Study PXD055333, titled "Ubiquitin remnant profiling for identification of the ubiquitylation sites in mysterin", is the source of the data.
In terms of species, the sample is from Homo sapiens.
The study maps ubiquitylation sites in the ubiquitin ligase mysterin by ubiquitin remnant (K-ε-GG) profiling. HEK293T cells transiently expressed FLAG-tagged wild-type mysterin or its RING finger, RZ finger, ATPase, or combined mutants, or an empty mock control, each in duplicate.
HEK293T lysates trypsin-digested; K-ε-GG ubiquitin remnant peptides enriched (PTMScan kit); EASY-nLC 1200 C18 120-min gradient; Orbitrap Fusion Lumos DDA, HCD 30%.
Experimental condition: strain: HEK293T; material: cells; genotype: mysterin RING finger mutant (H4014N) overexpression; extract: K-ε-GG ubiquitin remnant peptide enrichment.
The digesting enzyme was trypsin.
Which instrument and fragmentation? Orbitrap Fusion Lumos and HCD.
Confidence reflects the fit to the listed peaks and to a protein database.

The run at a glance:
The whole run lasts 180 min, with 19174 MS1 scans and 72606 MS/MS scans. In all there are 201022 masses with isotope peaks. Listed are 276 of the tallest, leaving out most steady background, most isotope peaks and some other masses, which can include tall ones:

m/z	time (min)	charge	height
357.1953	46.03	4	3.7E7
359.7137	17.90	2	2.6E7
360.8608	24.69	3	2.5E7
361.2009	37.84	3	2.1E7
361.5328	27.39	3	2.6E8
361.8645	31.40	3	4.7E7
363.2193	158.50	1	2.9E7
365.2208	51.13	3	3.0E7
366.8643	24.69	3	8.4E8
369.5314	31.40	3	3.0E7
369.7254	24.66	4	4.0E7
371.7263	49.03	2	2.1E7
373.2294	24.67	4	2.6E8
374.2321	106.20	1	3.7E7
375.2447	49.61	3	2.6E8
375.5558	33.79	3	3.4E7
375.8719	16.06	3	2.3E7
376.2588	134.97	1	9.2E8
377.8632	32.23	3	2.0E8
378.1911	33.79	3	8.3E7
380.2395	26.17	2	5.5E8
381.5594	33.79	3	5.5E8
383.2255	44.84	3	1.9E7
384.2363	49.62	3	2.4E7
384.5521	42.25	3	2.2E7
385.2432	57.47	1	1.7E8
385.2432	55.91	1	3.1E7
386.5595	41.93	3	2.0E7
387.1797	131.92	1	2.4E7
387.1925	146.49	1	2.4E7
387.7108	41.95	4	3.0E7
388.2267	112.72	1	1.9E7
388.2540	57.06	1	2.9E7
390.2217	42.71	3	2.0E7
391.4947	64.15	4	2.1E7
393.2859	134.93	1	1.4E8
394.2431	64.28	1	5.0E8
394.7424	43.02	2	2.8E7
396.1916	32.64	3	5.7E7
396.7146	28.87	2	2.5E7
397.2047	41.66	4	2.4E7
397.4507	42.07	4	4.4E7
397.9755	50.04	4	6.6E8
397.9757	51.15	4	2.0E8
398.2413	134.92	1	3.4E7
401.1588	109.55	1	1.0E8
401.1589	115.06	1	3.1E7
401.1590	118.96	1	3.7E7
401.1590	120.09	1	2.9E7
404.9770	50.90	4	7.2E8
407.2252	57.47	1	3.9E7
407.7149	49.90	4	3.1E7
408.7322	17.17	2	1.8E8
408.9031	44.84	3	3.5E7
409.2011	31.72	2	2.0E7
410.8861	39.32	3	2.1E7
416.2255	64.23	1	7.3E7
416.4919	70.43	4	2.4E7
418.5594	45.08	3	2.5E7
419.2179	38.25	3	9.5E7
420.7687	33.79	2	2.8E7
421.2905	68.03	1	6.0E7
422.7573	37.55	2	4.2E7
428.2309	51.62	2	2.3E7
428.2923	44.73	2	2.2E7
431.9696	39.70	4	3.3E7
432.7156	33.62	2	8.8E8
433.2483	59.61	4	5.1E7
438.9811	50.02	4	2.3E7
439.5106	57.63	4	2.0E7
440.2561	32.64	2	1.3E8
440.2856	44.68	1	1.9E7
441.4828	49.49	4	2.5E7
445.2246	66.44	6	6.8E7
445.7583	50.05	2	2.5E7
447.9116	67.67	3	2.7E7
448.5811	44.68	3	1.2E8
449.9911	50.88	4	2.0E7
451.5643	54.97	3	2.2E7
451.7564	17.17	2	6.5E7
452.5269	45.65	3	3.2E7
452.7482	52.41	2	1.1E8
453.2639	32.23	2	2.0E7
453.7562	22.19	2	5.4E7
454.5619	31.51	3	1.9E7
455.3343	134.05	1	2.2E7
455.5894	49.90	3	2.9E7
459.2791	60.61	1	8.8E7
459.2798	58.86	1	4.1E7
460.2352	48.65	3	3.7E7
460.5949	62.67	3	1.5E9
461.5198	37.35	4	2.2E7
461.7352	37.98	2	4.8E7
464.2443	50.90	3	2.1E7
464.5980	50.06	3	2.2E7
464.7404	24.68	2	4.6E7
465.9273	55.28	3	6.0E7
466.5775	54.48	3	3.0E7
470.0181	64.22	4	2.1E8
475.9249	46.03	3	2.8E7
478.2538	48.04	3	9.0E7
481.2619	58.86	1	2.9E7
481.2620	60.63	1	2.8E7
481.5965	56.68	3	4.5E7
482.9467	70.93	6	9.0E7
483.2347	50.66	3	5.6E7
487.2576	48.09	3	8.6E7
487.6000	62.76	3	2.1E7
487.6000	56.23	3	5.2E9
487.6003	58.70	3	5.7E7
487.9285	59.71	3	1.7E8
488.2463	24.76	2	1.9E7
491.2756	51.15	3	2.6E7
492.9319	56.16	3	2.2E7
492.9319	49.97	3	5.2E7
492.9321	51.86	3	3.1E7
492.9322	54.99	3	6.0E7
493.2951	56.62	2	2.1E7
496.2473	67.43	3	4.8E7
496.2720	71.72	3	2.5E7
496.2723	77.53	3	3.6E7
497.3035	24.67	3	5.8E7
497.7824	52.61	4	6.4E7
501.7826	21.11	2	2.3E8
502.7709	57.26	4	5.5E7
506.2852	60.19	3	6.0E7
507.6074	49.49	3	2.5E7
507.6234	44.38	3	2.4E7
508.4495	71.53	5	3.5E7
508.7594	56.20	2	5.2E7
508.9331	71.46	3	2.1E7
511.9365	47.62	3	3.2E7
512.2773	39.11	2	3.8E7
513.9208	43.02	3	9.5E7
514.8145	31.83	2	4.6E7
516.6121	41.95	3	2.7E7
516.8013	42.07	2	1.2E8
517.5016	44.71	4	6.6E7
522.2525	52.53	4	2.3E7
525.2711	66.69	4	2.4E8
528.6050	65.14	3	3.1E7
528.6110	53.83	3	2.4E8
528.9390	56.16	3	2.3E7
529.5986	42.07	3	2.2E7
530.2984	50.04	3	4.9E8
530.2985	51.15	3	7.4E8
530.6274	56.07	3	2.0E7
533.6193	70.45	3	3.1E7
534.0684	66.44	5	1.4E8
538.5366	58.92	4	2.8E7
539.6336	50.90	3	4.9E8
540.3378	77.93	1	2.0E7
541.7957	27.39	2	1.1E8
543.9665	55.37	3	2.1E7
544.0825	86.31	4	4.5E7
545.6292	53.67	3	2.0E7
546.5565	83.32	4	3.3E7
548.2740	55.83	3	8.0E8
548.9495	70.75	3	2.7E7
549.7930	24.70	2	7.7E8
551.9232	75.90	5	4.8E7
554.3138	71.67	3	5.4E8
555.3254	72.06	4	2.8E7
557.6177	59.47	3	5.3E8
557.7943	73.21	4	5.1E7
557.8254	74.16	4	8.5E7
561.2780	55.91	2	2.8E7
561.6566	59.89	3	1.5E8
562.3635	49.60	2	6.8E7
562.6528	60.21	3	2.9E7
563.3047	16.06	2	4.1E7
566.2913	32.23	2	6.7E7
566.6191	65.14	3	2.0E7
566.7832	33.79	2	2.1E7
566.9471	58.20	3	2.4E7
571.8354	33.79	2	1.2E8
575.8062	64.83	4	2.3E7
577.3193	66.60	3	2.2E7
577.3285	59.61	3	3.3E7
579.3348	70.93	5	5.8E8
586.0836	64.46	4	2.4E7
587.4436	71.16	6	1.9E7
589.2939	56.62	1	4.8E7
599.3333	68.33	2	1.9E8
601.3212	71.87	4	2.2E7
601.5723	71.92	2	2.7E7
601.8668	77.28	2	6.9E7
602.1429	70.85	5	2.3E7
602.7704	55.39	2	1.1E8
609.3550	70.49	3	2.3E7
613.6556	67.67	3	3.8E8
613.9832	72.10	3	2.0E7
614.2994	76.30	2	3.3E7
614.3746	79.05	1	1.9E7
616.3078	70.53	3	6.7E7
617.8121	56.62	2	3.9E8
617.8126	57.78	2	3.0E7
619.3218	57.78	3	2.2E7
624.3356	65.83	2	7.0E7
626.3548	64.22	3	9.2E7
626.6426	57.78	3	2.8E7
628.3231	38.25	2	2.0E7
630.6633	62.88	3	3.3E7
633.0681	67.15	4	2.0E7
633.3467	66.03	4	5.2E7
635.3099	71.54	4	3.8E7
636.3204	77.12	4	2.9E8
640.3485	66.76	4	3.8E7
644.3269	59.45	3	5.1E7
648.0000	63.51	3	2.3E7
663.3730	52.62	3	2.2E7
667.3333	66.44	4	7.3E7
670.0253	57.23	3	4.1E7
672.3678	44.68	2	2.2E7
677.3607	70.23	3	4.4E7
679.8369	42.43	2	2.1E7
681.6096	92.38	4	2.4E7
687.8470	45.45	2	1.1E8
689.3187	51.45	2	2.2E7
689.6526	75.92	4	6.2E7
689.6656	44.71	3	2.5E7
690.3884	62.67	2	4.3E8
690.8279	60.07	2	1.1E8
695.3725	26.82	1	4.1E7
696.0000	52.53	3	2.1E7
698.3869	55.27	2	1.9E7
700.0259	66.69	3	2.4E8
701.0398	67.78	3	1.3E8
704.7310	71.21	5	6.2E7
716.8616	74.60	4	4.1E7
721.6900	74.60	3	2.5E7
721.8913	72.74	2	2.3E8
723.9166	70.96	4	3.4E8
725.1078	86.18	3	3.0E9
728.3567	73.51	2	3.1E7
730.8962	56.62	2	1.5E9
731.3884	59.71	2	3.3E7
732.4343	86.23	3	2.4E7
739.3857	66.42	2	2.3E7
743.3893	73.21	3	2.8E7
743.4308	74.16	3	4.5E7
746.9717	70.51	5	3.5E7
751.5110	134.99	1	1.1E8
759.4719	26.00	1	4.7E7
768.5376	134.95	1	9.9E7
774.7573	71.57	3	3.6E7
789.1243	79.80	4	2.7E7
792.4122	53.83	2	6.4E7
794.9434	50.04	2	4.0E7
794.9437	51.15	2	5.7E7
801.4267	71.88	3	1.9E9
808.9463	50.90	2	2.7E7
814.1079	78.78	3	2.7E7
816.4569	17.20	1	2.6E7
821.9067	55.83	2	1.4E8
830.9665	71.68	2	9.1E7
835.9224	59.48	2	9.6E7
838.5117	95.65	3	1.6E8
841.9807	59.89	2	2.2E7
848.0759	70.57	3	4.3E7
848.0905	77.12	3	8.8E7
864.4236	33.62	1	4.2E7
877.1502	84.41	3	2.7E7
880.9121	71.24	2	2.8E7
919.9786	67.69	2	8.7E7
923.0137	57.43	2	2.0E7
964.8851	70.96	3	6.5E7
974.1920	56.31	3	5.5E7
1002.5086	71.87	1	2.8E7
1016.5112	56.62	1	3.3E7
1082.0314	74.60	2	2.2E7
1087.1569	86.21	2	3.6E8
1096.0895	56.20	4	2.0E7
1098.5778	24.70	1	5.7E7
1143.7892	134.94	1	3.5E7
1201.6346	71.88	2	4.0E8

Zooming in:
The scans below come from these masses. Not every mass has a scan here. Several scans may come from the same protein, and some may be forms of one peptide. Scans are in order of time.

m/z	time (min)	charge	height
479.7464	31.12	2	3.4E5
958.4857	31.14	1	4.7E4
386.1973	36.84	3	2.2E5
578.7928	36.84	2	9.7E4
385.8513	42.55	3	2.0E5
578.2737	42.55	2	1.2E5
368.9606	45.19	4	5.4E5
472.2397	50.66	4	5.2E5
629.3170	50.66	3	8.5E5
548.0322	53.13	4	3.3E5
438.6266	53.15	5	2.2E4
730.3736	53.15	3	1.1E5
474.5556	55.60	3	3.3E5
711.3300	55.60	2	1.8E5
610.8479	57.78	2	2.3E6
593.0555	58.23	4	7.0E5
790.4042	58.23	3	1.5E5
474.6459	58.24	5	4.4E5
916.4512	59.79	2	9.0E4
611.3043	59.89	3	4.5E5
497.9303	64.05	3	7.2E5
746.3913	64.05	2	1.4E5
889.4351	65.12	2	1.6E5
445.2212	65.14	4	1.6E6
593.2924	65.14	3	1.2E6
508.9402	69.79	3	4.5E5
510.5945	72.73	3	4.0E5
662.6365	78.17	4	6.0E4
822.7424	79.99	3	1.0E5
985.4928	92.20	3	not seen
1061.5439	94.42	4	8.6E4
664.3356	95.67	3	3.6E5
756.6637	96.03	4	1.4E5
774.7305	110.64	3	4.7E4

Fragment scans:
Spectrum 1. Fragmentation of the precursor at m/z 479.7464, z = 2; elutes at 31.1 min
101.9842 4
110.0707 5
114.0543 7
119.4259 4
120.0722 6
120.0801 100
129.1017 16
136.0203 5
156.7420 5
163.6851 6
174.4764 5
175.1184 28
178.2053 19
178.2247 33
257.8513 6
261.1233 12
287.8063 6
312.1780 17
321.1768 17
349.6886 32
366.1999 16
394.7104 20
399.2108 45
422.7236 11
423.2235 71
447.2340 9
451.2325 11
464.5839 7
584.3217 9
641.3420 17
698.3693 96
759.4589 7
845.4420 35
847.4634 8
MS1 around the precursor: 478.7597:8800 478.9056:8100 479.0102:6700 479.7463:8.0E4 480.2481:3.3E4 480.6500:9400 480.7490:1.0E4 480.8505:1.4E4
Putative IDs:
1) (+42.01)-AFGK(+114.04)SHR (confidence 0.99)
From: TOM1-like protein 1 (TOM1L1, O75674)
What each peak is:
101.9842 4 n/a
110.0707 5 immonium H
114.0543 7 b1
119.4259 4 n/a
120.0722 6 n/a
120.0801 100 immonium F
129.1017 16 n/a
136.0203 5 n/a
156.7420 5 n/a
163.6851 6 n/a
174.4764 5 n/a
175.1184 28 y1
178.2053 19 n/a
178.2247 33 n/a
257.8513 6 n/a
261.1233 12 b2
287.8063 6 n/a
312.1780 17 y2
321.1768 17 y4++
349.6886 32 y5++
366.1999 16 n/a
394.7104 20 n/a
399.2108 45 y3
422.7236 11 n/a
423.2235 71 y6++
447.2340 9 int(FGK(+114.04))
451.2325 11 n/a
464.5839 7 n/a
584.3217 9 n/a
641.3420 17 y4
698.3693 96 y5
759.4589 7 n/a
845.4420 35 y6
847.4634 8 n/a

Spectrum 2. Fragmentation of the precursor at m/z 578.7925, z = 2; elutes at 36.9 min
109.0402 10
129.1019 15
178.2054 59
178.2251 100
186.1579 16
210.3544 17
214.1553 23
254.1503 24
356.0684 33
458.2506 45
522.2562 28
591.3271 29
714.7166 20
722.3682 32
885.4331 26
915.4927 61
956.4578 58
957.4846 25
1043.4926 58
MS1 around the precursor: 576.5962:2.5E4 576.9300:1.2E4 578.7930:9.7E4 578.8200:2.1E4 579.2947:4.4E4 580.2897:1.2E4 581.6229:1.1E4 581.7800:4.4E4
Putative IDs:
1) ISAYMK(+114.04)SSR (confidence 0.99)
From: Glutathione S-transferase Mu 2 (GSTM2, P28161) (or a close relative)
What each peak is:
109.0402 10 n/a
129.1019 15 n/a
178.2054 59 n/a
178.2251 100 n/a
186.1579 16 n/a
210.3544 17 n/a
214.1553 23 n/a
254.1503 24 b3-H2O
356.0684 33 n/a
458.2506 45 n/a
522.2562 28 y8++
591.3271 29 y4
714.7166 20 n/a
722.3682 32 y5
885.4331 26 y6
915.4927 61 n/a
956.4578 58 n/a
957.4846 25 n/a
1043.4926 58 n/a

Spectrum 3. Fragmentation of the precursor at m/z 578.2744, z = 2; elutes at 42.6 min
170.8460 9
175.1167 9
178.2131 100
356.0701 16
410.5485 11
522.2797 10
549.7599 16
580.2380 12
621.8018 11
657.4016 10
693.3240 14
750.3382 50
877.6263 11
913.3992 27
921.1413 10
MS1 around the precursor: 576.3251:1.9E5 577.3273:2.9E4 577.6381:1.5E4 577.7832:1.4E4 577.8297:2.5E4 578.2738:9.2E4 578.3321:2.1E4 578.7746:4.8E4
Putative IDs:
1) K(+114.04)YGLNMC(+57.02)R (confidence 0.99)
From: Small ribosomal subunit protein uS14 (RPS29, P62273)
What each peak is:
170.8460 9 n/a
175.1167 9 y1
178.2131 100 n/a
356.0701 16 n/a
410.5485 11 n/a
522.2797 10 n/a
549.7599 16 n/a
580.2380 12 y4
621.8018 11 n/a
657.4016 10 n/a
693.3240 14 y5
750.3382 50 y6
877.6263 11 n/a
913.3992 27 y7
921.1413 10 n/a

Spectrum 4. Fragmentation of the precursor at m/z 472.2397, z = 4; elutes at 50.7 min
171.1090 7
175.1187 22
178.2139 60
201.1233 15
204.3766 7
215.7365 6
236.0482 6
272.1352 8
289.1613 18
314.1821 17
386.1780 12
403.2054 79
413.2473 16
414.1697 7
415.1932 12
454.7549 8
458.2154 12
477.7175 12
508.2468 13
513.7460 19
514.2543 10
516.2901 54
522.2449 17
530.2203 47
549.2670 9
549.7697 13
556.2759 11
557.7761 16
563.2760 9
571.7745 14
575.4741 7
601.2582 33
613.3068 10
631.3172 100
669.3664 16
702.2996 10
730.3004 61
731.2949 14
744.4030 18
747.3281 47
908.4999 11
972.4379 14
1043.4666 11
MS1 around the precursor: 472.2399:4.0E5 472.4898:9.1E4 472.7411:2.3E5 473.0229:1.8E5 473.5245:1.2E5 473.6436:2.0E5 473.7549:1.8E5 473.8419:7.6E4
Putative IDs:
1) REEDAEK(+114.04)AVIDLNNR (confidence 0.99)
From: Splicing factor U2AF 35 kDa subunit (U2AF1, Q01081)
What each peak is:
171.1090 7 n/a
175.1187 22 y1
178.2139 60 n/a
201.1233 15 n/a
204.3766 7 n/a
215.7365 6 n/a
236.0482 6 n/a
272.1352 8 y2-NH3
289.1613 18 y2
314.1821 17 int(K(+114.04)A)
386.1780 12 y3-NH3
403.2054 79 y3
413.2473 16 int(K(+114.04)AV)
414.1697 7 n/a
415.1932 12 b3
454.7549 8 n/a
458.2154 12 n/a
477.7175 12 b7-H2O++
508.2468 13 n/a
513.7460 19 n/a
514.2543 10 n/a
516.2901 54 y4
522.2449 17 b8++
530.2203 47 b4
549.2670 9 n/a
549.7697 13 n/a
556.2759 11 n/a
557.7761 16 n/a
563.2760 9 n/a
571.7745 14 b9++
575.4741 7 n/a
601.2582 33 b5
613.3068 10 y5-H2O
631.3172 100 y5
669.3664 16 n/a
702.2996 10 n/a
730.3004 61 b6
731.2949 14 n/a
744.4030 18 y6
747.3281 47 n/a
908.4999 11 n/a
972.4379 14 b7
1043.4666 11 b8

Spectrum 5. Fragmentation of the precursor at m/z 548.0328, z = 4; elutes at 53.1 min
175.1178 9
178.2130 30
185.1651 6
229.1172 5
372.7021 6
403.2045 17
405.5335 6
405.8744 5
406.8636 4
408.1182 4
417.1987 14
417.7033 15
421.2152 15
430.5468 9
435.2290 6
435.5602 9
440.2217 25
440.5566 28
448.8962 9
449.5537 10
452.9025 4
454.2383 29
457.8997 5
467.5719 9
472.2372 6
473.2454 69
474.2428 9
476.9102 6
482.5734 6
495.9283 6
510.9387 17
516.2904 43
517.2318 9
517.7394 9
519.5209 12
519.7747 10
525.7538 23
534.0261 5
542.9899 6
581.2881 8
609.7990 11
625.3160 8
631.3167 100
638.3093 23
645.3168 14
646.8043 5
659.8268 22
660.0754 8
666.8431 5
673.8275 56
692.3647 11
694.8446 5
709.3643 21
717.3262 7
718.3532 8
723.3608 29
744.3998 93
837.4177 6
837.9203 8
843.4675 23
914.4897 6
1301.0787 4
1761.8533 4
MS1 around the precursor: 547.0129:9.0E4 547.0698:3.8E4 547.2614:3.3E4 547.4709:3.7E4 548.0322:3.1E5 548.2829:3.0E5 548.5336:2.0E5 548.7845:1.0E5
Compared with scan 4, the neutral mass is about 303.17 Da heavier. Recurring here: that scan's y1, y3, y4, y5 and y6. Moved by the same mass, divided by the ion's charge: scan 4's b3 to 718.3532 (b5 here), b8++ to 673.8275 (b10++ here), b9++ to 723.3608 (b11++ here).
Putative IDs:
1) FRREEDAEK(+114.04)AVIDLNNR (confidence 0.99)
From: Splicing factor U2AF 35 kDa subunit (U2AF1, Q01081)
What each peak is:
175.1178 9 y1
178.2130 30 n/a
185.1651 6 n/a
229.1172 5 int(ID)
372.7021 6 y6++
403.2045 17 y3
405.5335 6 n/a
405.8744 5 n/a
406.8636 4 n/a
408.1182 4 n/a
417.1987 14 b6++
417.7033 15 b6++ isotope
421.2152 15 n/a
430.5468 9 n/a
435.2290 6 n/a
435.5602 9 n/a
440.2217 25 n/a
440.5566 28 n/a
448.8962 9 n/a
449.5537 10 b10+++
452.9025 4 n/a
454.2383 29 n/a
457.8997 5 n/a
467.5719 9 n/a
472.2372 6 y15++++
473.2454 69 n/a
474.2428 9 n/a
476.9102 6 n/a
482.5734 6 b11+++
495.9283 6 n/a
510.9387 17 n/a
516.2904 43 y4
517.2318 9 b8++
517.7394 9 n/a
519.5209 12 n/a
519.7747 10 n/a
525.7538 23 n/a
534.0261 5 n/a
542.9899 6 n/a
581.2881 8 n/a
609.7990 11 n/a
625.3160 8 n/a
631.3167 100 y5
638.3093 23 b9++
645.3168 14 n/a
646.8043 5 n/a
659.8268 22 n/a
660.0754 8 n/a
666.8431 5 n/a
673.8275 56 b10++
692.3647 11 n/a
694.8446 5 n/a
709.3643 21 n/a
717.3262 7 n/a
718.3532 8 b5
723.3608 29 b11++
744.3998 93 y6
837.4177 6 b13++
837.9203 8 b13++ isotope
843.4675 23 y7
914.4897 6 n/a
1301.0787 4 n/a
1761.8533 4 n/a

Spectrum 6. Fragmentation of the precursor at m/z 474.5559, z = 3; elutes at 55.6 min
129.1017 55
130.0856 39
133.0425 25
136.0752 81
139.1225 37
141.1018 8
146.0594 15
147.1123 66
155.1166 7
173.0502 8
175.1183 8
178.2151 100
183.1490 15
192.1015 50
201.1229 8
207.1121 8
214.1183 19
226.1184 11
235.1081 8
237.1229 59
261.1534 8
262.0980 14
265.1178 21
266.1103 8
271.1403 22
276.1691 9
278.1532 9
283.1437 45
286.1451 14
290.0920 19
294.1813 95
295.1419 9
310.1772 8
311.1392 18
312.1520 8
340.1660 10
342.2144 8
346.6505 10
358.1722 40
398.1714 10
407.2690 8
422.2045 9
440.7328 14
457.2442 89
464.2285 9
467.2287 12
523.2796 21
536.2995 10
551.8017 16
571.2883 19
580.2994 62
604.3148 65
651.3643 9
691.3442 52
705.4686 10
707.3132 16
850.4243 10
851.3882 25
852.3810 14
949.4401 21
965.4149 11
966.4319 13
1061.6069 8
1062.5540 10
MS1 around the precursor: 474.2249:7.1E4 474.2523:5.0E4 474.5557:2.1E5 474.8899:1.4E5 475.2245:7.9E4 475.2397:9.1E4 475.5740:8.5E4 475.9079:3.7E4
Putative IDs:
1) DK(+114.04)VNC(+57.02)SFYFK (confidence 0.99)
From: Splicing factor U2AF 35 kDa subunit (U2AF1, Q01081) (or a close relative)
What each peak is:
129.1017 55 y1-H2O
130.0856 39 y1-NH3
133.0425 25 immonium C(cam)
136.0752 81 immonium Y
139.1225 37 n/a
141.1018 8 n/a
146.0594 15 n/a
147.1123 66 y1
155.1166 7 n/a
173.0502 8 n/a
175.1183 8 n/a
178.2151 100 n/a
183.1490 15 n/a
192.1015 50 n/a
201.1229 8 n/a
207.1121 8 n/a
214.1183 19 n/a
226.1184 11 n/a
235.1081 8 n/a
237.1229 59 n/a
261.1534 8 n/a
262.0980 14 n/a
265.1178 21 n/a
266.1103 8 n/a
271.1403 22 n/a
276.1691 9 y2-H2O
278.1532 9 n/a
283.1437 45 n/a
286.1451 14 b4++
290.0920 19 n/a
294.1813 95 y2
295.1419 9 n/a
310.1772 8 n/a
311.1392 18 n/a
312.1520 8 n/a
340.1660 10 b2-H2O
342.2144 8 n/a
346.6505 10 n/a
358.1722 40 b2
398.1714 10 int(SFY)
407.2690 8 n/a
422.2045 9 n/a
440.7328 14 n/a
457.2442 89 b3
464.2285 9 n/a
467.2287 12 n/a
523.2796 21 n/a
536.2995 10 n/a
551.8017 16 n/a
571.2883 19 b4
580.2994 62 n/a
604.3148 65 y4
651.3643 9 n/a
691.3442 52 y5
705.4686 10 n/a
707.3132 16 n/a
850.4243 10 n/a
851.3882 25 y6
852.3810 14 n/a
949.4401 21 n/a
965.4149 11 b7
966.4319 13 n/a
1061.6069 8 n/a
1062.5540 10 n/a

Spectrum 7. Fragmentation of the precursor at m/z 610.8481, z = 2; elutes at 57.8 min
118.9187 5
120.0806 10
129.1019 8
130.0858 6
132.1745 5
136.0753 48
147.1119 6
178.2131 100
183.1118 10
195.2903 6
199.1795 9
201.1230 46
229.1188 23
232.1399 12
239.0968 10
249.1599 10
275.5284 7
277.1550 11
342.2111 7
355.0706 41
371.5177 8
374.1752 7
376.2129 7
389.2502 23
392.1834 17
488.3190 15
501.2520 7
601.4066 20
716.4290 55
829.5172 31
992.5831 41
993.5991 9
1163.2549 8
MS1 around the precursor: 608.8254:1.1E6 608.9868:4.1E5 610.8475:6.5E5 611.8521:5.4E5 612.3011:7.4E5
Putative IDs:
1) EVYLDLVK(+114.04)K (confidence 0.99)
From: TOM1-like protein 1 (TOM1L1, O75674)
What each peak is:
118.9187 5 n/a
120.0806 10 n/a
129.1019 8 y1-H2O
130.0858 6 y1-NH3
132.1745 5 n/a
136.0753 48 immonium Y
147.1119 6 y1
178.2131 100 n/a
183.1118 10 n/a
195.2903 6 n/a
199.1795 9 n/a
201.1230 46 a2
229.1188 23 b2
232.1399 12 n/a
239.0968 10 n/a
249.1599 10 int(YL-CO)
275.5284 7 n/a
277.1550 11 int(YL)
342.2111 7 n/a
355.0706 41 n/a
371.5177 8 n/a
374.1752 7 b3-H2O
376.2129 7 n/a
389.2502 23 y2
392.1834 17 b3
488.3190 15 y3
501.2520 7 n/a
601.4066 20 y4
716.4290 55 y5
829.5172 31 y6
992.5831 41 y7
993.5991 9 n/a
1163.2549 8 n/a

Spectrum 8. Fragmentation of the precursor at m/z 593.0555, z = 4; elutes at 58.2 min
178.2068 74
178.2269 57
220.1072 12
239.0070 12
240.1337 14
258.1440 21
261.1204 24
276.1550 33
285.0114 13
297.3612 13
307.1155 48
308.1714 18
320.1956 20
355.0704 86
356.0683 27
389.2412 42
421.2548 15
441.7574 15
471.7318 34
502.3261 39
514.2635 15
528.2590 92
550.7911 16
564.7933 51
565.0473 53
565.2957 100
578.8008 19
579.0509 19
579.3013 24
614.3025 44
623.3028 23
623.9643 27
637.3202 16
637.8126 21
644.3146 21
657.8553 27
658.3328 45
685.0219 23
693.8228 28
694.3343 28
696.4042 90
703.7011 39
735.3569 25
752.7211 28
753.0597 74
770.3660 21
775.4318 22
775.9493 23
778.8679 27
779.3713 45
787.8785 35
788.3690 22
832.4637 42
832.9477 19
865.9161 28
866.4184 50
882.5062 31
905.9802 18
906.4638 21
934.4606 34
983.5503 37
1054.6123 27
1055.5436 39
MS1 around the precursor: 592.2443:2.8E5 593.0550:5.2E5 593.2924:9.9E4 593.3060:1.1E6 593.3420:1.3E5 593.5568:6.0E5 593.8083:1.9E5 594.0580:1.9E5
Putative IDs:
1) (+42.01)-AFGK(+114.04)SHRDPYATSVGHLIEK (confidence 0.99)
From: TOM1-like protein 1 (TOM1L1, O75674)
What each peak is:
178.2068 74 n/a
178.2269 57 n/a
220.1072 12 n/a
239.0070 12 n/a
240.1337 14 n/a
258.1440 21 y2-H2O
261.1204 24 b2
276.1550 33 y2
285.0114 13 n/a
297.3612 13 n/a
307.1155 48 n/a
308.1714 18 int(GHL)
320.1956 20 y5++
355.0704 86 n/a
356.0683 27 n/a
389.2412 42 y3
421.2548 15 int(GHLI)
441.7574 15 y8++
471.7318 34 n/a
502.3261 39 y4
514.2635 15 n/a
528.2590 92 b8++
550.7911 16 n/a
564.7933 51 y19++++
565.0473 53 y19++++ isotope
565.2957 100 y19++++ 2nd isotope
578.8008 19 n/a
579.0509 19 n/a
579.3013 24 n/a
614.3025 44 n/a
623.3028 23 b16+++
623.9643 27 n/a
637.3202 16 n/a
637.8126 21 n/a
644.3146 21 n/a
657.8553 27 y12++
658.3328 45 n/a
685.0219 23 n/a
693.8228 28 b11++
694.3343 28 n/a
696.4042 90 y6
703.7011 39 y18+++
735.3569 25 b12-H2O++
752.7211 28 y19+++
753.0597 74 y19+++ isotope
770.3660 21 n/a
775.4318 22 n/a
775.9493 23 n/a
778.8679 27 b13-H2O++
779.3713 45 b13-NH3++
787.8785 35 b13++
788.3690 22 n/a
832.4637 42 n/a
832.9477 19 n/a
865.9161 28 b15++
866.4184 50 b15++ isotope
882.5062 31 y8
905.9802 18 n/a
906.4638 21 n/a
934.4606 34 b16++
983.5503 37 y9
1054.6123 27 n/a
1055.5436 39 n/a

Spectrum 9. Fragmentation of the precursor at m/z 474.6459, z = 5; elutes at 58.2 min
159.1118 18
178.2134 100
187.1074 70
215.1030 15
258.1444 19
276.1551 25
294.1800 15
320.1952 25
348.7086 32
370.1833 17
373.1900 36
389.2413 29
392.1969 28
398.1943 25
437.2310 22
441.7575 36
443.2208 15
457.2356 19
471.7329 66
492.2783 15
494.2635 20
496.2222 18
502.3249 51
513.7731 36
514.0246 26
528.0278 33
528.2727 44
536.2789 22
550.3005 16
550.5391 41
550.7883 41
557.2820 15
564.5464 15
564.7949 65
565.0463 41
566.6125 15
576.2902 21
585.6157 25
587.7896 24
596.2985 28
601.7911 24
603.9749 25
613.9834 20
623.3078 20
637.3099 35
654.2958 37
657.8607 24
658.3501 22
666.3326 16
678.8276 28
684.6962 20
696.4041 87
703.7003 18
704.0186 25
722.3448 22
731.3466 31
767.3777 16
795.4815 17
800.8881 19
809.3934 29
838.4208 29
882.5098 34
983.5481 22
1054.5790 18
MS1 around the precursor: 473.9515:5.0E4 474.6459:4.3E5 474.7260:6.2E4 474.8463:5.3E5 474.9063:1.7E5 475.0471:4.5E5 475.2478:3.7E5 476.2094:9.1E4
The same neutral mass as scan 8, in a different charge state and at about the same time. The peaks in common include that scan's y4, y5++, y6, y8, y8++, y9, y12++ and y18+++.
Putative IDs:
1) (+42.01)-AFGK(+114.04)SHRDPYATSVGHLIEK (confidence 0.99)
From: TOM1-like protein 1 (TOM1L1, O75674)
What each peak is:
159.1118 18 n/a
178.2134 100 n/a
187.1074 70 n/a
215.1030 15 n/a
258.1444 19 y2-H2O
276.1551 25 y2
294.1800 15 n/a
320.1952 25 y5++
348.7086 32 y6++
370.1833 17 n/a
373.1900 36 n/a
389.2413 29 y3
392.1969 28 n/a
398.1943 25 n/a
437.2310 22 n/a
441.7575 36 y8++
443.2208 15 n/a
457.2356 19 n/a
471.7329 66 n/a
492.2783 15 y9++
494.2635 20 n/a
496.2222 18 n/a
502.3249 51 y4
513.7731 36 n/a
514.0246 26 n/a
528.0278 33 n/a
528.2727 44 n/a
536.2789 22 n/a
550.3005 16 n/a
550.5391 41 n/a
550.7883 41 n/a
557.2820 15 n/a
564.5464 15 n/a
564.7949 65 n/a
565.0463 41 n/a
566.6125 15 n/a
576.2902 21 n/a
585.6157 25 n/a
587.7896 24 n/a
596.2985 28 n/a
601.7911 24 n/a
603.9749 25 y16+++
613.9834 20 n/a
623.3078 20 b16+++
637.3099 35 n/a
654.2958 37 n/a
657.8607 24 y12++
658.3501 22 n/a
666.3326 16 n/a
678.8276 28 n/a
684.6962 20 y17+++
696.4041 87 y6
703.7003 18 y18+++
704.0186 25 n/a
722.3448 22 n/a
731.3466 31 n/a
767.3777 16 n/a
795.4815 17 y7
800.8881 19 n/a
809.3934 29 n/a
838.4208 29 n/a
882.5098 34 y8
983.5481 22 y9
1054.5790 18 y10

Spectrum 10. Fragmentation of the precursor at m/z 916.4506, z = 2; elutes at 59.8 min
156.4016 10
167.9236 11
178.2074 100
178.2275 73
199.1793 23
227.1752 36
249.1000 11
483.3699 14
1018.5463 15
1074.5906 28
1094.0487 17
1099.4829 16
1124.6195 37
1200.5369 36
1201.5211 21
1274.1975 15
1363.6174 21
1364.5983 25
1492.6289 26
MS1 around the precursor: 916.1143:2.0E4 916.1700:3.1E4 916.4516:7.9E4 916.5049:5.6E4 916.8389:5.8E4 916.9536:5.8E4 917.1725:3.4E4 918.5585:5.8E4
Putative IDs:
1) LLLEYTDSSYEEK(+114.04)K (confidence 0.80)
2) LLLEYTDSSYEEKK(+114.04) (confidence 0.10)
The fragments leave the site open.
From: Glutathione S-transferase Mu 2 (GSTM2, P28161) (or a close relative)
What each peak is for the leading candidate:
156.4016 10 n/a
167.9236 11 n/a
178.2074 100 n/a
178.2275 73 n/a
199.1793 23 a2
227.1752 36 b2
249.1000 11 n/a
483.3699 14 n/a
1018.5463 15 n/a
1074.5906 28 n/a
1094.0487 17 n/a
1099.4829 16 y8
1124.6195 37 n/a
1200.5369 36 y9
1201.5211 21 n/a
1274.1975 15 n/a
1363.6174 21 y10
1364.5983 25 n/a
1492.6289 26 y11

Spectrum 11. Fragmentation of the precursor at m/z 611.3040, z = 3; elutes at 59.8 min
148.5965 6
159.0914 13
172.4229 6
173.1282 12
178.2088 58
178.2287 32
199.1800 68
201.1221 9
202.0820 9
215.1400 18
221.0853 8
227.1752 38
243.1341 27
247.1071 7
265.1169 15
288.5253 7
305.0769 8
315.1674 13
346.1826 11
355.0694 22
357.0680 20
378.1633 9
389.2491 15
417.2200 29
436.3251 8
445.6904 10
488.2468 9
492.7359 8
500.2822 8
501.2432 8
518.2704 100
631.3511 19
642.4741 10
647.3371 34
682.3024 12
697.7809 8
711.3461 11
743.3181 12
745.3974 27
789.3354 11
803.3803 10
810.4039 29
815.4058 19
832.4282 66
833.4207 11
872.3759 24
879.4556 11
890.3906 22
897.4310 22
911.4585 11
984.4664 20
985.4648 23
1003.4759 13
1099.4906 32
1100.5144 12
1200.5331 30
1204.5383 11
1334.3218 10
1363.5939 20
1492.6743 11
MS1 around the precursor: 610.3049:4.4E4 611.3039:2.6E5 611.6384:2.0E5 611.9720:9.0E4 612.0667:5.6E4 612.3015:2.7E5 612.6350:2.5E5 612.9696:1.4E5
Putative IDs:
1) LLLEYTDSSYEEK(+114.04)K (confidence 0.65)
2) LLLEYTDSSYEEKK(+114.04) (confidence 0.35)
The fragments leave the site open.
From: Glutathione S-transferase Mu 2 (GSTM2, P28161) (or a close relative)
What each peak is for the leading candidate:
148.5965 6 n/a
159.0914 13 n/a
172.4229 6 n/a
173.1282 12 n/a
178.2088 58 n/a
178.2287 32 n/a
199.1800 68 a2
201.1221 9 n/a
202.0820 9 n/a
215.1400 18 n/a
221.0853 8 n/a
227.1752 38 b2
243.1341 27 n/a
247.1071 7 n/a
265.1169 15 n/a
288.5253 7 n/a
305.0769 8 n/a
315.1674 13 y4-H2O++
346.1826 11 n/a
355.0694 22 n/a
357.0680 20 n/a
378.1633 9 n/a
389.2491 15 y2
417.2200 29 n/a
436.3251 8 n/a
445.6904 10 n/a
488.2468 9 n/a
492.7359 8 y7++
500.2822 8 y3-H2O
501.2432 8 n/a
518.2704 100 n/a
631.3511 19 n/a
642.4741 10 n/a
647.3371 34 y4
682.3024 12 y10++
697.7809 8 n/a
711.3461 11 n/a
743.3181 12 n/a
745.3974 27 n/a
789.3354 11 n/a
803.3803 10 y12++
810.4039 29 y5
815.4058 19 n/a
832.4282 66 n/a
833.4207 11 n/a
872.3759 24 n/a
879.4556 11 n/a
890.3906 22 n/a
897.4310 22 y6
911.4585 11 n/a
984.4664 20 y7
985.4648 23 y7 isotope
1003.4759 13 n/a
1099.4906 32 y8
1100.5144 12 n/a
1200.5331 30 y9
1204.5383 11 n/a
1334.3218 10 n/a
1363.5939 20 y10
1492.6743 11 n/a

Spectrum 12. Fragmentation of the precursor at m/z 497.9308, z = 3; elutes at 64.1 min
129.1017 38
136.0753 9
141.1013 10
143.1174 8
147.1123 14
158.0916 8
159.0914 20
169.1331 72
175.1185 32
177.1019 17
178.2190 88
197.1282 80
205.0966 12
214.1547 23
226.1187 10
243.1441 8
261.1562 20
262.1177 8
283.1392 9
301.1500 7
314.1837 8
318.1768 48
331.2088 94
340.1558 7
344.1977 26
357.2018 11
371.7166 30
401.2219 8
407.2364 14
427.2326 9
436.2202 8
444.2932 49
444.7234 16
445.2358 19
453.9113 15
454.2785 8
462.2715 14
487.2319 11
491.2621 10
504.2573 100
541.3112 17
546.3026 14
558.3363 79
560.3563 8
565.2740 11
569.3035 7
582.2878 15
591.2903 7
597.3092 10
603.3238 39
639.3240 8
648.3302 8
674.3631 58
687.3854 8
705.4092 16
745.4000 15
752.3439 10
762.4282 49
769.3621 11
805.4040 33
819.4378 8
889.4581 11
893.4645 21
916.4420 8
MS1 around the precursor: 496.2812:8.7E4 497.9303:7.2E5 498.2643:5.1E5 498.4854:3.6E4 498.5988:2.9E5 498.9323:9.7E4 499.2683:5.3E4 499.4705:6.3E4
Putative IDs:
1) PVFTK(+114.04)MAVWGNK (confidence 0.99)
From: Glutathione S-transferase Mu 2 (GSTM2, P28161)
What each peak is:
129.1017 38 y1-H2O
136.0753 9 n/a
141.1013 10 n/a
143.1174 8 n/a
147.1123 14 y1
158.0916 8 n/a
159.0914 20 immonium W
169.1331 72 a2
175.1185 32 n/a
177.1019 17 n/a
178.2190 88 n/a
197.1282 80 b2
205.0966 12 n/a
214.1547 23 n/a
226.1187 10 n/a
243.1441 8 y2-H2O
261.1562 20 y2
262.1177 8 n/a
283.1392 9 n/a
301.1500 7 y3-NH3
314.1837 8 n/a
318.1768 48 y3
331.2088 94 n/a
340.1558 7 n/a
344.1977 26 b3
357.2018 11 n/a
371.7166 30 n/a
401.2219 8 n/a
407.2364 14 n/a
427.2326 9 b4-H2O
436.2202 8 b7-H2O++
444.2932 49 n/a
444.7234 16 n/a
445.2358 19 b4
453.9113 15 n/a
454.2785 8 n/a
462.2715 14 n/a
487.2319 11 y4-NH3
491.2621 10 int(FTK(+114.04))
504.2573 100 y4
541.3112 17 n/a
546.3026 14 n/a
558.3363 79 n/a
560.3563 8 n/a
565.2740 11 n/a
569.3035 7 n/a
582.2878 15 n/a
591.2903 7 n/a
597.3092 10 n/a
603.3238 39 y5
639.3240 8 y10-H2O++
648.3302 8 y10++
674.3631 58 y6
687.3854 8 b5
705.4092 16 n/a
745.4000 15 n/a
752.3439 10 n/a
762.4282 49 n/a
769.3621 11 n/a
805.4040 33 y7
819.4378 8 n/a
889.4581 11 b7
893.4645 21 n/a
916.4420 8 n/a

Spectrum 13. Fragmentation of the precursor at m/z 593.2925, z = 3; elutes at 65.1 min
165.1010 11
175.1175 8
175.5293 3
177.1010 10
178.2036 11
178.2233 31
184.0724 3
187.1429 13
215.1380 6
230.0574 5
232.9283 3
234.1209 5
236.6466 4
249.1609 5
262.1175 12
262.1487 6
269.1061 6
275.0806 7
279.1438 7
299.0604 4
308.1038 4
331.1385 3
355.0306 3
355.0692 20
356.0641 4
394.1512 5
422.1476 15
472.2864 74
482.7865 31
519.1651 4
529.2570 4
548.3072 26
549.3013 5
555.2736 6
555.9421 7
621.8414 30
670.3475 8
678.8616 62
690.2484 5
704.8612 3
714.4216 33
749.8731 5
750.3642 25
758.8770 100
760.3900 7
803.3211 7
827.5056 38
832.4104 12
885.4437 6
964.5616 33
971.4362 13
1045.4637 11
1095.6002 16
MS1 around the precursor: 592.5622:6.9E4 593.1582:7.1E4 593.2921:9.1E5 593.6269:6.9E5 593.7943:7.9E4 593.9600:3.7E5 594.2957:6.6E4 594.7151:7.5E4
Putative IDs:
1) GGFC(+57.02)NFMHLK(+114.04)PISR (confidence 0.99)
From: Splicing factor U2AF 35 kDa subunit (U2AF1, Q01081)
What each peak is:
165.1010 11 n/a
175.1175 8 y1
175.5293 3 n/a
177.1010 10 n/a
178.2036 11 n/a
178.2233 31 n/a
184.0724 3 n/a
187.1429 13 n/a
215.1380 6 n/a
230.0574 5 n/a
232.9283 3 n/a
234.1209 5 a3
236.6466 4 y4++
249.1609 5 n/a
262.1175 12 b3
262.1487 6 y2
269.1061 6 int(MH)
275.0806 7 int(C(+57.02)N)
279.1438 7 n/a
299.0604 4 n/a
308.1038 4 int(FC(+57.02))
331.1385 3 n/a
355.0306 3 n/a
355.0692 20 n/a
356.0641 4 n/a
394.1512 5 a4
422.1476 15 b4
472.2864 74 y4
482.7865 31 y7++
519.1651 4 b5-NH3
529.2570 4 int(FMHL)
548.3072 26 y8++
549.3013 5 n/a
555.2736 6 y12+++
555.9421 7 n/a
621.8414 30 y9++
670.3475 8 y10-NH3++
678.8616 62 y10++
690.2484 5 n/a
704.8612 3 n/a
714.4216 33 y5
749.8731 5 y11-H2O++
750.3642 25 n/a
758.8770 100 n/a
760.3900 7 n/a
803.3211 7 n/a
827.5056 38 y6
832.4104 12 y12++
885.4437 6 n/a
964.5616 33 y7
971.4362 13 n/a
1045.4637 11 n/a
1095.6002 16 y8

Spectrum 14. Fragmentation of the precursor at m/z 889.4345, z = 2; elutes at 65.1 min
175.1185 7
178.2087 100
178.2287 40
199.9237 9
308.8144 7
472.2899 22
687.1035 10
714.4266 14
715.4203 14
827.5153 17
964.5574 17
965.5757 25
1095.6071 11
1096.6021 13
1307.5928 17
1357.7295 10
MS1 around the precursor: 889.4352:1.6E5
Same neutral mass as scan 13, in a different charge state and at about the same time. Shared peaks include scan 13's y1, y4, y5, y6, y7 and y8.
Putative IDs:
1) GGFC(+57.02)NFMHLK(+114.04)PISR (confidence 0.90)
From: Splicing factor U2AF 35 kDa subunit (U2AF1, Q01081)
What each peak is:
175.1185 7 y1
178.2087 100 n/a
178.2287 40 n/a
199.9237 9 n/a
308.8144 7 n/a
472.2899 22 y4
687.1035 10 n/a
714.4266 14 y5
715.4203 14 n/a
827.5153 17 y6
964.5574 17 y7
965.5757 25 n/a
1095.6071 11 y8
1096.6021 13 y8 isotope
1307.5928 17 n/a
1357.7295 10 n/a

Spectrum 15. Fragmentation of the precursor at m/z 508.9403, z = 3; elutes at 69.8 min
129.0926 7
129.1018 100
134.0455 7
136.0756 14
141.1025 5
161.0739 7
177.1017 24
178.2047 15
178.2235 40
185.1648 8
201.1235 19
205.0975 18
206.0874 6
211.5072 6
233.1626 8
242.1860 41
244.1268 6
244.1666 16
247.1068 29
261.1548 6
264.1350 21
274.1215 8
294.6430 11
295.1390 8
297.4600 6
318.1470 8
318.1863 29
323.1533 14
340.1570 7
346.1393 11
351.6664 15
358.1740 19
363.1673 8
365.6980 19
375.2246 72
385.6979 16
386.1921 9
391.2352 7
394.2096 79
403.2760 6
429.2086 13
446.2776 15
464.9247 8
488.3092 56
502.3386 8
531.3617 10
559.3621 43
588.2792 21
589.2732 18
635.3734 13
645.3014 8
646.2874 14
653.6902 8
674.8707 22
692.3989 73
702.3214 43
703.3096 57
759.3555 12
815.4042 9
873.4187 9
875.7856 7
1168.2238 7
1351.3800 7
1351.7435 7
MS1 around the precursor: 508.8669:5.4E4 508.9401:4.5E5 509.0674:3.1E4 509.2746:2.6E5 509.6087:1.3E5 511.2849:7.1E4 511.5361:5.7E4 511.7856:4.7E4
Putative IDs:
1) QYAK(+114.04)DIGFIKLD (confidence 0.99)
From: Small ribosomal subunit protein uS14 (RPS29, P62273)
What each peak is:
129.0926 7 n/a
129.1018 100 n/a
134.0455 7 y1
136.0756 14 immonium Y
141.1025 5 n/a
161.0739 7 n/a
177.1017 24 n/a
178.2047 15 n/a
178.2235 40 n/a
185.1648 8 n/a
201.1235 19 n/a
205.0975 18 n/a
206.0874 6 n/a
211.5072 6 n/a
233.1626 8 n/a
242.1860 41 n/a
244.1268 6 n/a
244.1666 16 n/a
247.1068 29 n/a
261.1548 6 n/a
264.1350 21 a2
274.1215 8 b2-H2O
294.6430 11 b4-NH3++
295.1390 8 n/a
297.4600 6 n/a
318.1470 8 n/a
318.1863 29 n/a
323.1533 14 n/a
340.1570 7 n/a
346.1393 11 b3-NH3
351.6664 15 b5-H2O++
358.1740 19 n/a
363.1673 8 b3
365.6980 19 n/a
375.2246 72 y3
385.6979 16 n/a
386.1921 9 n/a
391.2352 7 n/a
394.2096 79 n/a
403.2760 6 n/a
429.2086 13 int(AK(+114.04)D)
446.2776 15 int(GFIK)
464.9247 8 n/a
488.3092 56 y4
502.3386 8 int(FIKL)
531.3617 10 n/a
559.3621 43 n/a
588.2792 21 b4-NH3
589.2732 18 n/a
635.3734 13 y5
645.3014 8 n/a
646.2874 14 n/a
653.6902 8 n/a
674.8707 22 n/a
692.3989 73 y6
702.3214 43 b5-H2O
703.3096 57 b5-NH3
759.3555 12 n/a
815.4042 9 b6-H2O
873.4187 9 b7-NH3
875.7856 7 n/a
1168.2238 7 n/a
1351.3800 7 n/a
1351.7435 7 n/a

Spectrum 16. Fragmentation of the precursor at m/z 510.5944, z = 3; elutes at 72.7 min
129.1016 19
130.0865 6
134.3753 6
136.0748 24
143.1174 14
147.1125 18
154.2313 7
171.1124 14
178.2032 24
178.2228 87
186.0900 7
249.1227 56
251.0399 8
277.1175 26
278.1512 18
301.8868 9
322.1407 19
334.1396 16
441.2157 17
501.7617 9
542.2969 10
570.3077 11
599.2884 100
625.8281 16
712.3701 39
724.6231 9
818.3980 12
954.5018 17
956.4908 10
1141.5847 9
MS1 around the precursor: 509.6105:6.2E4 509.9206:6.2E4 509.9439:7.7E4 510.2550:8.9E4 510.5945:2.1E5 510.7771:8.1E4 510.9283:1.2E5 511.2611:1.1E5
Putative IDs:
1) FEGLEK(+114.04)ISAYMK (confidence 0.99)
From: Glutathione S-transferase Mu 2 (GSTM2, P28161) (or a close relative)
What each peak is:
129.1016 19 y1-H2O
130.0865 6 y1-NH3
134.3753 6 n/a
136.0748 24 immonium Y
143.1174 14 int(GL-CO)
147.1125 18 y1
154.2313 7 n/a
171.1124 14 int(GL)
178.2032 24 n/a
178.2228 87 n/a
186.0900 7 n/a
249.1227 56 a2
251.0399 8 n/a
277.1175 26 b2
278.1512 18 y2
301.8868 9 n/a
322.1407 19 int(SAY)
334.1396 16 b3
441.2157 17 y3
501.7617 9 n/a
542.2969 10 n/a
570.3077 11 n/a
599.2884 100 y5
625.8281 16 n/a
712.3701 39 y6
724.6231 9 n/a
818.3980 12 b6
954.5018 17 y7
956.4908 10 n/a
1141.5847 9 n/a

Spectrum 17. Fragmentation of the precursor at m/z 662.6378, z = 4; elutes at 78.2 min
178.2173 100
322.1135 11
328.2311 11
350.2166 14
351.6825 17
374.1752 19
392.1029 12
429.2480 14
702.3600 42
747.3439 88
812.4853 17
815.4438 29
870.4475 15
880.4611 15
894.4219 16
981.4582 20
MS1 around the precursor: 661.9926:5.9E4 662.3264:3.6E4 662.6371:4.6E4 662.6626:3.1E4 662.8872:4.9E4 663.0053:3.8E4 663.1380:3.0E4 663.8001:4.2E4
Putative IDs:
1) IHVILAQK(+114.04)LQHINPLLPAC(+57.02)LNK (confidence 0.60)
From: Mini-chromosome maintenance complex-binding protein (MCMBP, Q9BTE3), if the peptide is right
What each peak is:
178.2173 100 n/a
322.1135 11 n/a
328.2311 11 n/a
350.2166 14 b3
351.6825 17 y6++
374.1752 19 n/a
392.1029 12 n/a
429.2480 14 n/a
702.3600 42 y6
747.3439 88 n/a
812.4853 17 n/a
815.4438 29 y7
870.4475 15 n/a
880.4611 15 n/a
894.4219 16 n/a
981.4582 20 n/a

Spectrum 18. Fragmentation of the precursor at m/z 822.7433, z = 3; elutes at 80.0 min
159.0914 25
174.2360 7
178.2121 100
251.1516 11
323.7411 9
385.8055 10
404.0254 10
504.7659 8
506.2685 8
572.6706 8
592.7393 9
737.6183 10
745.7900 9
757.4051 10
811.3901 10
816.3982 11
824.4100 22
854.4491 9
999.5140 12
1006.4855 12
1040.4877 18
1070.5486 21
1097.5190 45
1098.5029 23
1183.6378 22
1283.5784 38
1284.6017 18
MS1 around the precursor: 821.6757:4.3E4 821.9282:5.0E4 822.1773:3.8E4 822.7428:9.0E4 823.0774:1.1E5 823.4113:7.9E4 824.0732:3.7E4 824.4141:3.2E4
Putative IDs:
1) ALK(+114.04)ENITDAIWGSESNYEAIK (confidence 0.90)
From: Nuclear pore complex protein Nup133 (NUP133, Q8WUM0)
What each peak is:
159.0914 25 immonium W
174.2360 7 n/a
178.2121 100 n/a
251.1516 11 n/a
323.7411 9 n/a
385.8055 10 n/a
404.0254 10 n/a
504.7659 8 n/a
506.2685 8 n/a
572.6706 8 n/a
592.7393 9 n/a
737.6183 10 n/a
745.7900 9 n/a
757.4051 10 n/a
811.3901 10 n/a
816.3982 11 n/a
824.4100 22 y7
854.4491 9 n/a
999.5140 12 b8
1006.4855 12 n/a
1040.4877 18 y9
1070.5486 21 b9
1097.5190 45 y10
1098.5029 23 n/a
1183.6378 22 b10
1283.5784 38 y11
1284.6017 18 n/a

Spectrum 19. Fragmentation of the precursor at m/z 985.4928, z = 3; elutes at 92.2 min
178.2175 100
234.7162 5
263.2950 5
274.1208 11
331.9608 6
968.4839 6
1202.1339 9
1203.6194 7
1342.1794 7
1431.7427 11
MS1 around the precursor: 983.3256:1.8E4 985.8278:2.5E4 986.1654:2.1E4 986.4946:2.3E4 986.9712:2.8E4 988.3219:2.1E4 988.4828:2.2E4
Putative IDs:
1) LC(+57.02)YDPDFEK(+114.04)LKPEYLQALPEMLK (confidence 0.35)
2) LC(+57.02)YDPDFEKLK(+114.04)PEYLQALPEMLK (confidence 0.20)
The fragments leave the site open.
From: Glutathione S-transferase Mu 2 (GSTM2, P28161), if the peptide is right
What each peak is for the leading candidate:
178.2175 100 n/a
234.7162 5 n/a
263.2950 5 n/a
274.1208 11 b2
331.9608 6 n/a
968.4839 6 n/a
1202.1339 9 y19++
1203.6194 7 n/a
1342.1794 7 n/a
1431.7427 11 y12

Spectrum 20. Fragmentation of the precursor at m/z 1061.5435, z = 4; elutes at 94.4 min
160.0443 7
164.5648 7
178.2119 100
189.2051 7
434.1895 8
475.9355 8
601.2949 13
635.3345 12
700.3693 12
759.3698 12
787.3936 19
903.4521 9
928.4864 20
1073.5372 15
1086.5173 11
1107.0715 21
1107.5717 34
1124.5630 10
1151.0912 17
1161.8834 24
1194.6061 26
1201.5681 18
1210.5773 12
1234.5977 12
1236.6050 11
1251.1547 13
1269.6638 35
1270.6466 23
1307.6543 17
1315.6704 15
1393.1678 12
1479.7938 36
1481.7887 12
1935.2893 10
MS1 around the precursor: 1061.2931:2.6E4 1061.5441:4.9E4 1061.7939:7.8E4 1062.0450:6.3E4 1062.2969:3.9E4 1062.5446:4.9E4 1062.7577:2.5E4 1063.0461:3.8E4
Putative IDs:
1) RLETEASTGQQLNSLNLSSPFDLNFPLPGEK(+114.04)GPAC(+57.02)LVK as its M+1 isotope (confidence 0.55)
From: Mini-chromosome maintenance complex-binding protein (MCMBP, Q9BTE3), if the peptide is right
What each peak is:
160.0443 7 n/a
164.5648 7 n/a
178.2119 100 n/a
189.2051 7 n/a
434.1895 8 n/a
475.9355 8 n/a
601.2949 13 b11++
635.3345 12 y11++
700.3693 12 b6
759.3698 12 n/a
787.3936 19 b7
903.4521 9 n/a
928.4864 20 b17++
1073.5372 15 b10
1086.5173 11 n/a
1107.0715 21 y19++
1107.5717 34 y19++ isotope
1124.5630 10 n/a
1151.0912 17 n/a
1161.8834 24 n/a
1194.6061 26 n/a
1201.5681 18 b11
1210.5773 12 n/a
1234.5977 12 n/a
1236.6050 11 n/a
1251.1547 13 n/a
1269.6638 35 y11
1270.6466 23 n/a
1307.6543 17 y23++
1315.6704 15 n/a
1393.1678 12 n/a
1479.7938 36 y13
1481.7887 12 n/a
1935.2893 10 n/a

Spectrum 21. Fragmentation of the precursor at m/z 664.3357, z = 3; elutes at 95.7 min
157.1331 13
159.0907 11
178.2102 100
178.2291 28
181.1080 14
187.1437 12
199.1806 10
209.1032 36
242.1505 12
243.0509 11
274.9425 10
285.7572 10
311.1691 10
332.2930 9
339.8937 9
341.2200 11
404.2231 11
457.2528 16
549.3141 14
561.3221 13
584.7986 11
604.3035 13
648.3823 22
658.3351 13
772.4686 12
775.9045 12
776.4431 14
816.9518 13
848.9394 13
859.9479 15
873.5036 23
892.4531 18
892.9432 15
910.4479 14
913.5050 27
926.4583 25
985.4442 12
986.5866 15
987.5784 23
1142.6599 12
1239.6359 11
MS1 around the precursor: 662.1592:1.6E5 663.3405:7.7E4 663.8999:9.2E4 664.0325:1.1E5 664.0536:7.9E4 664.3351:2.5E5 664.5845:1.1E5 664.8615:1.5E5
Putative IDs:
1) AHSFLM(+15.99)DFIHQVGLFGR (confidence 0.90)
From: Nuclear pore complex protein Nup133 (NUP133, Q8WUM0)
What each peak is:
157.1331 13 n/a
159.0907 11 n/a
178.2102 100 n/a
178.2291 28 n/a
181.1080 14 a2
187.1437 12 n/a
199.1806 10 n/a
209.1032 36 b2
242.1505 12 n/a
243.0509 11 n/a
274.9425 10 n/a
285.7572 10 n/a
311.1691 10 n/a
332.2930 9 n/a
339.8937 9 n/a
341.2200 11 n/a
404.2231 11 n/a
457.2528 16 y8++
549.3141 14 y5
561.3221 13 n/a
584.7986 11 n/a
604.3035 13 n/a
648.3823 22 y6
658.3351 13 precursor-H2O+++
772.4686 12 n/a
775.9045 12 n/a
776.4431 14 y7
816.9518 13 n/a
848.9394 13 n/a
859.9479 15 n/a
873.5036 23 n/a
892.4531 18 n/a
892.9432 15 n/a
910.4479 14 n/a
913.5050 27 y8
926.4583 25 n/a
985.4442 12 n/a
986.5866 15 n/a
987.5784 23 n/a
1142.6599 12 n/a
1239.6359 11 n/a

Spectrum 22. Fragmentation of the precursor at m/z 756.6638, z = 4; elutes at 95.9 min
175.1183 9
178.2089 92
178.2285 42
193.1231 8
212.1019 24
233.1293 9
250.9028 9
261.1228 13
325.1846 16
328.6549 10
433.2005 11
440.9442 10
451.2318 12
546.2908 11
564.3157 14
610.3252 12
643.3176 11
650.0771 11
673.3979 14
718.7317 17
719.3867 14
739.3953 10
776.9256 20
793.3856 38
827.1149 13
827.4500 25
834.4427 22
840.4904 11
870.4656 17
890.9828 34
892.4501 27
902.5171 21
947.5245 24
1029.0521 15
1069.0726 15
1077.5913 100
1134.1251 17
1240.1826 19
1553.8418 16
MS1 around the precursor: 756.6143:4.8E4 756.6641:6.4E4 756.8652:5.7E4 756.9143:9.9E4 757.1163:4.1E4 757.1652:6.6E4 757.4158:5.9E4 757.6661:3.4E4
Putative IDs:
1) LGLDFPNLPYLIDGTHK(+114.04)ITQSNAILR (confidence 0.90)
From: Glutathione S-transferase Mu 2 (GSTM2, P28161)
What each peak is:
175.1183 9 y1
178.2089 92 n/a
178.2285 42 n/a
193.1231 8 n/a
212.1019 24 int(PN)
233.1293 9 int(PY-CO)
250.9028 9 n/a
261.1228 13 int(PY)
325.1846 16 int(PNL)
328.6549 10 n/a
433.2005 11 n/a
440.9442 10 n/a
451.2318 12 n/a
546.2908 11 b5
564.3157 14 n/a
610.3252 12 n/a
643.3176 11 n/a
650.0771 11 n/a
673.3979 14 y6
718.7317 17 y18+++
719.3867 14 n/a
739.3953 10 n/a
776.9256 20 y13++
793.3856 38 n/a
827.1149 13 n/a
827.4500 25 n/a
834.4427 22 y14++
840.4904 11 n/a
870.4656 17 b8
890.9828 34 y15++
892.4501 27 n/a
902.5171 21 n/a
947.5245 24 y16++
1029.0521 15 y17++
1069.0726 15 y18-NH3++
1077.5913 100 y18++
1134.1251 17 y19++
1240.1826 19 n/a
1553.8418 16 n/a

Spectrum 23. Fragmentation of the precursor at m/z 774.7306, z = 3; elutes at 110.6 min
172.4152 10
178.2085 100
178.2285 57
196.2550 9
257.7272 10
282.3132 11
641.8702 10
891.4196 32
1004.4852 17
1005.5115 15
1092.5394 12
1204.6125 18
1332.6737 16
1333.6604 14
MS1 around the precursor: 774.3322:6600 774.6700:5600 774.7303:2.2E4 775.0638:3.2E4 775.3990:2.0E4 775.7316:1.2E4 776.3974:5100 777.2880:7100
Putative IDs:
1) VSSDFLDLIQSLLC(+57.02)GQK(+114.04)ER (confidence 0.60)
From: Citron Rho-interacting kinase (CIT, O14578), if the peptide is right
What each peak is:
172.4152 10 n/a
178.2085 100 n/a
178.2285 57 n/a
196.2550 9 n/a
257.7272 10 n/a
282.3132 11 n/a
641.8702 10 n/a
891.4196 32 y6
1004.4852 17 y7
1005.5115 15 n/a
1092.5394 12 n/a
1204.6125 18 y9
1332.6737 16 y10
1333.6604 14 n/a

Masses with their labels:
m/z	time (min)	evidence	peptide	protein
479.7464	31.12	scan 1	(+42.01)-AFGK(+114.04)SHR	TOM1L1
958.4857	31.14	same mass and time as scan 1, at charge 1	(+42.01)-AFGK(+114.04)SHR	TOM1L1
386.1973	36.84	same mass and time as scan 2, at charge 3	ISAYMK(+114.04)SSR	GSTM2 (or a close relative)
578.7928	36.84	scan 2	ISAYMK(+114.04)SSR	GSTM2 (or a close relative)
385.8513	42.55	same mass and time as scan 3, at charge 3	K(+114.04)YGLNMC(+57.02)R	RPS29
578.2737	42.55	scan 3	K(+114.04)YGLNMC(+57.02)R	RPS29
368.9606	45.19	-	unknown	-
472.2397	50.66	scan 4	REEDAEK(+114.04)AVIDLNNR	U2AF1
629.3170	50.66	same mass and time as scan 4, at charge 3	REEDAEK(+114.04)AVIDLNNR	U2AF1
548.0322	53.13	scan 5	FRREEDAEK(+114.04)AVIDLNNR	U2AF1
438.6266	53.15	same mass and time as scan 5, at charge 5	FRREEDAEK(+114.04)AVIDLNNR	U2AF1
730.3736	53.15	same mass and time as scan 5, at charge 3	FRREEDAEK(+114.04)AVIDLNNR	U2AF1
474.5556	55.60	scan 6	DK(+114.04)VNC(+57.02)SFYFK	U2AF1 (or a close relative)
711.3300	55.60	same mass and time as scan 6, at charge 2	DK(+114.04)VNC(+57.02)SFYFK	U2AF1 (or a close relative)
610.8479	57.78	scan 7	EVYLDLVK(+114.04)K	TOM1L1
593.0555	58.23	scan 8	(+42.01)-AFGK(+114.04)SHRDPYATSVGHLIEK	TOM1L1
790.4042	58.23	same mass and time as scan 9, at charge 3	(+42.01)-AFGK(+114.04)SHRDPYATSVGHLIEK	TOM1L1
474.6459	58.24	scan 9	(+42.01)-AFGK(+114.04)SHRDPYATSVGHLIEK	TOM1L1
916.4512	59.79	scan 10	LLLEYTDSSYEEK(+114.04)K (site uncertain)	GSTM2 (or a close relative)
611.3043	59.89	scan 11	LLLEYTDSSYEEK(+114.04)K (site uncertain)	GSTM2 (or a close relative)
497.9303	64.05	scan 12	PVFTK(+114.04)MAVWGNK	GSTM2
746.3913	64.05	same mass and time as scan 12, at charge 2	PVFTK(+114.04)MAVWGNK	GSTM2
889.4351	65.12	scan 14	GGFC(+57.02)NFMHLK(+114.04)PISR	U2AF1
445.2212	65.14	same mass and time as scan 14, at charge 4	GGFC(+57.02)NFMHLK(+114.04)PISR	U2AF1
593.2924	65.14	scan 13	GGFC(+57.02)NFMHLK(+114.04)PISR	U2AF1
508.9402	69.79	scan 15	QYAK(+114.04)DIGFIKLD	RPS29
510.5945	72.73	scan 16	FEGLEK(+114.04)ISAYMK	GSTM2 (or a close relative)
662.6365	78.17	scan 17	IHVILAQK(+114.04)LQHINPLLPAC(+57.02)LNK (uncertain)	MCMBP, if the peptide is right
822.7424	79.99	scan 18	ALK(+114.04)ENITDAIWGSESNYEAIK	NUP133
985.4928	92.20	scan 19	LC(+57.02)YDPDFEK(+114.04)LKPEYLQALPEMLK (only a guess)	GSTM2, if the peptide is right
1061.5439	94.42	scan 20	RLETEASTGQQLNSLNLSSPFDLNFPLPGEK(+114.04)GPAC(+57.02)LVK as its M+1 isotope (uncertain)	MCMBP, if the peptide is right
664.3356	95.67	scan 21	AHSFLM(+15.99)DFIHQVGLFGR	NUP133
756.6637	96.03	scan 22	LGLDFPNLPYLIDGTHK(+114.04)ITQSNAILR	GSTM2
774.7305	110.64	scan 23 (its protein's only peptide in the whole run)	VSSDFLDLIQSLLC(+57.02)GQK(+114.04)ER (uncertain)	CIT, if the peptide is right (rests on one peptide)

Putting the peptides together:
- Scans 1, 7, 8 and 9: 3 peptides of TOM1-like protein 1 (TOM1L1, O75674). These scans cover residues 2-21 and 141-149 of its 476 residues.
- Scans 2, 10, 11, 12, 16 and 22: 5 peptides of Glutathione S-transferase Mu 2 (GSTM2, P28161). These scans cover residues 19-32, 53-78, 188-202 and 207-218 of its 218 residues. 3 of the peptides could also come from a close relative. Scan 19 may belong here too.
- Scans 3 and 15: 2 peptides of Small ribosomal subunit protein uS14 (RPS29, P62273). These scans cover residues 33-40 and 45-56 of its 56 residues.
- Scans 4, 5, 6, 13 and 14: 4 peptides of Splicing factor U2AF 35 kDa subunit (U2AF1, Q01081). These scans cover residues 14-23, 117-133 and 166-179 of its 240 residues. 1 of the peptides could also come from a close relative.
- Scans 18 and 21: 2 peptides of Nuclear pore complex protein Nup133 (NUP133, Q8WUM0). These scans cover residues 315-335 and 607-623 of its 1156 residues.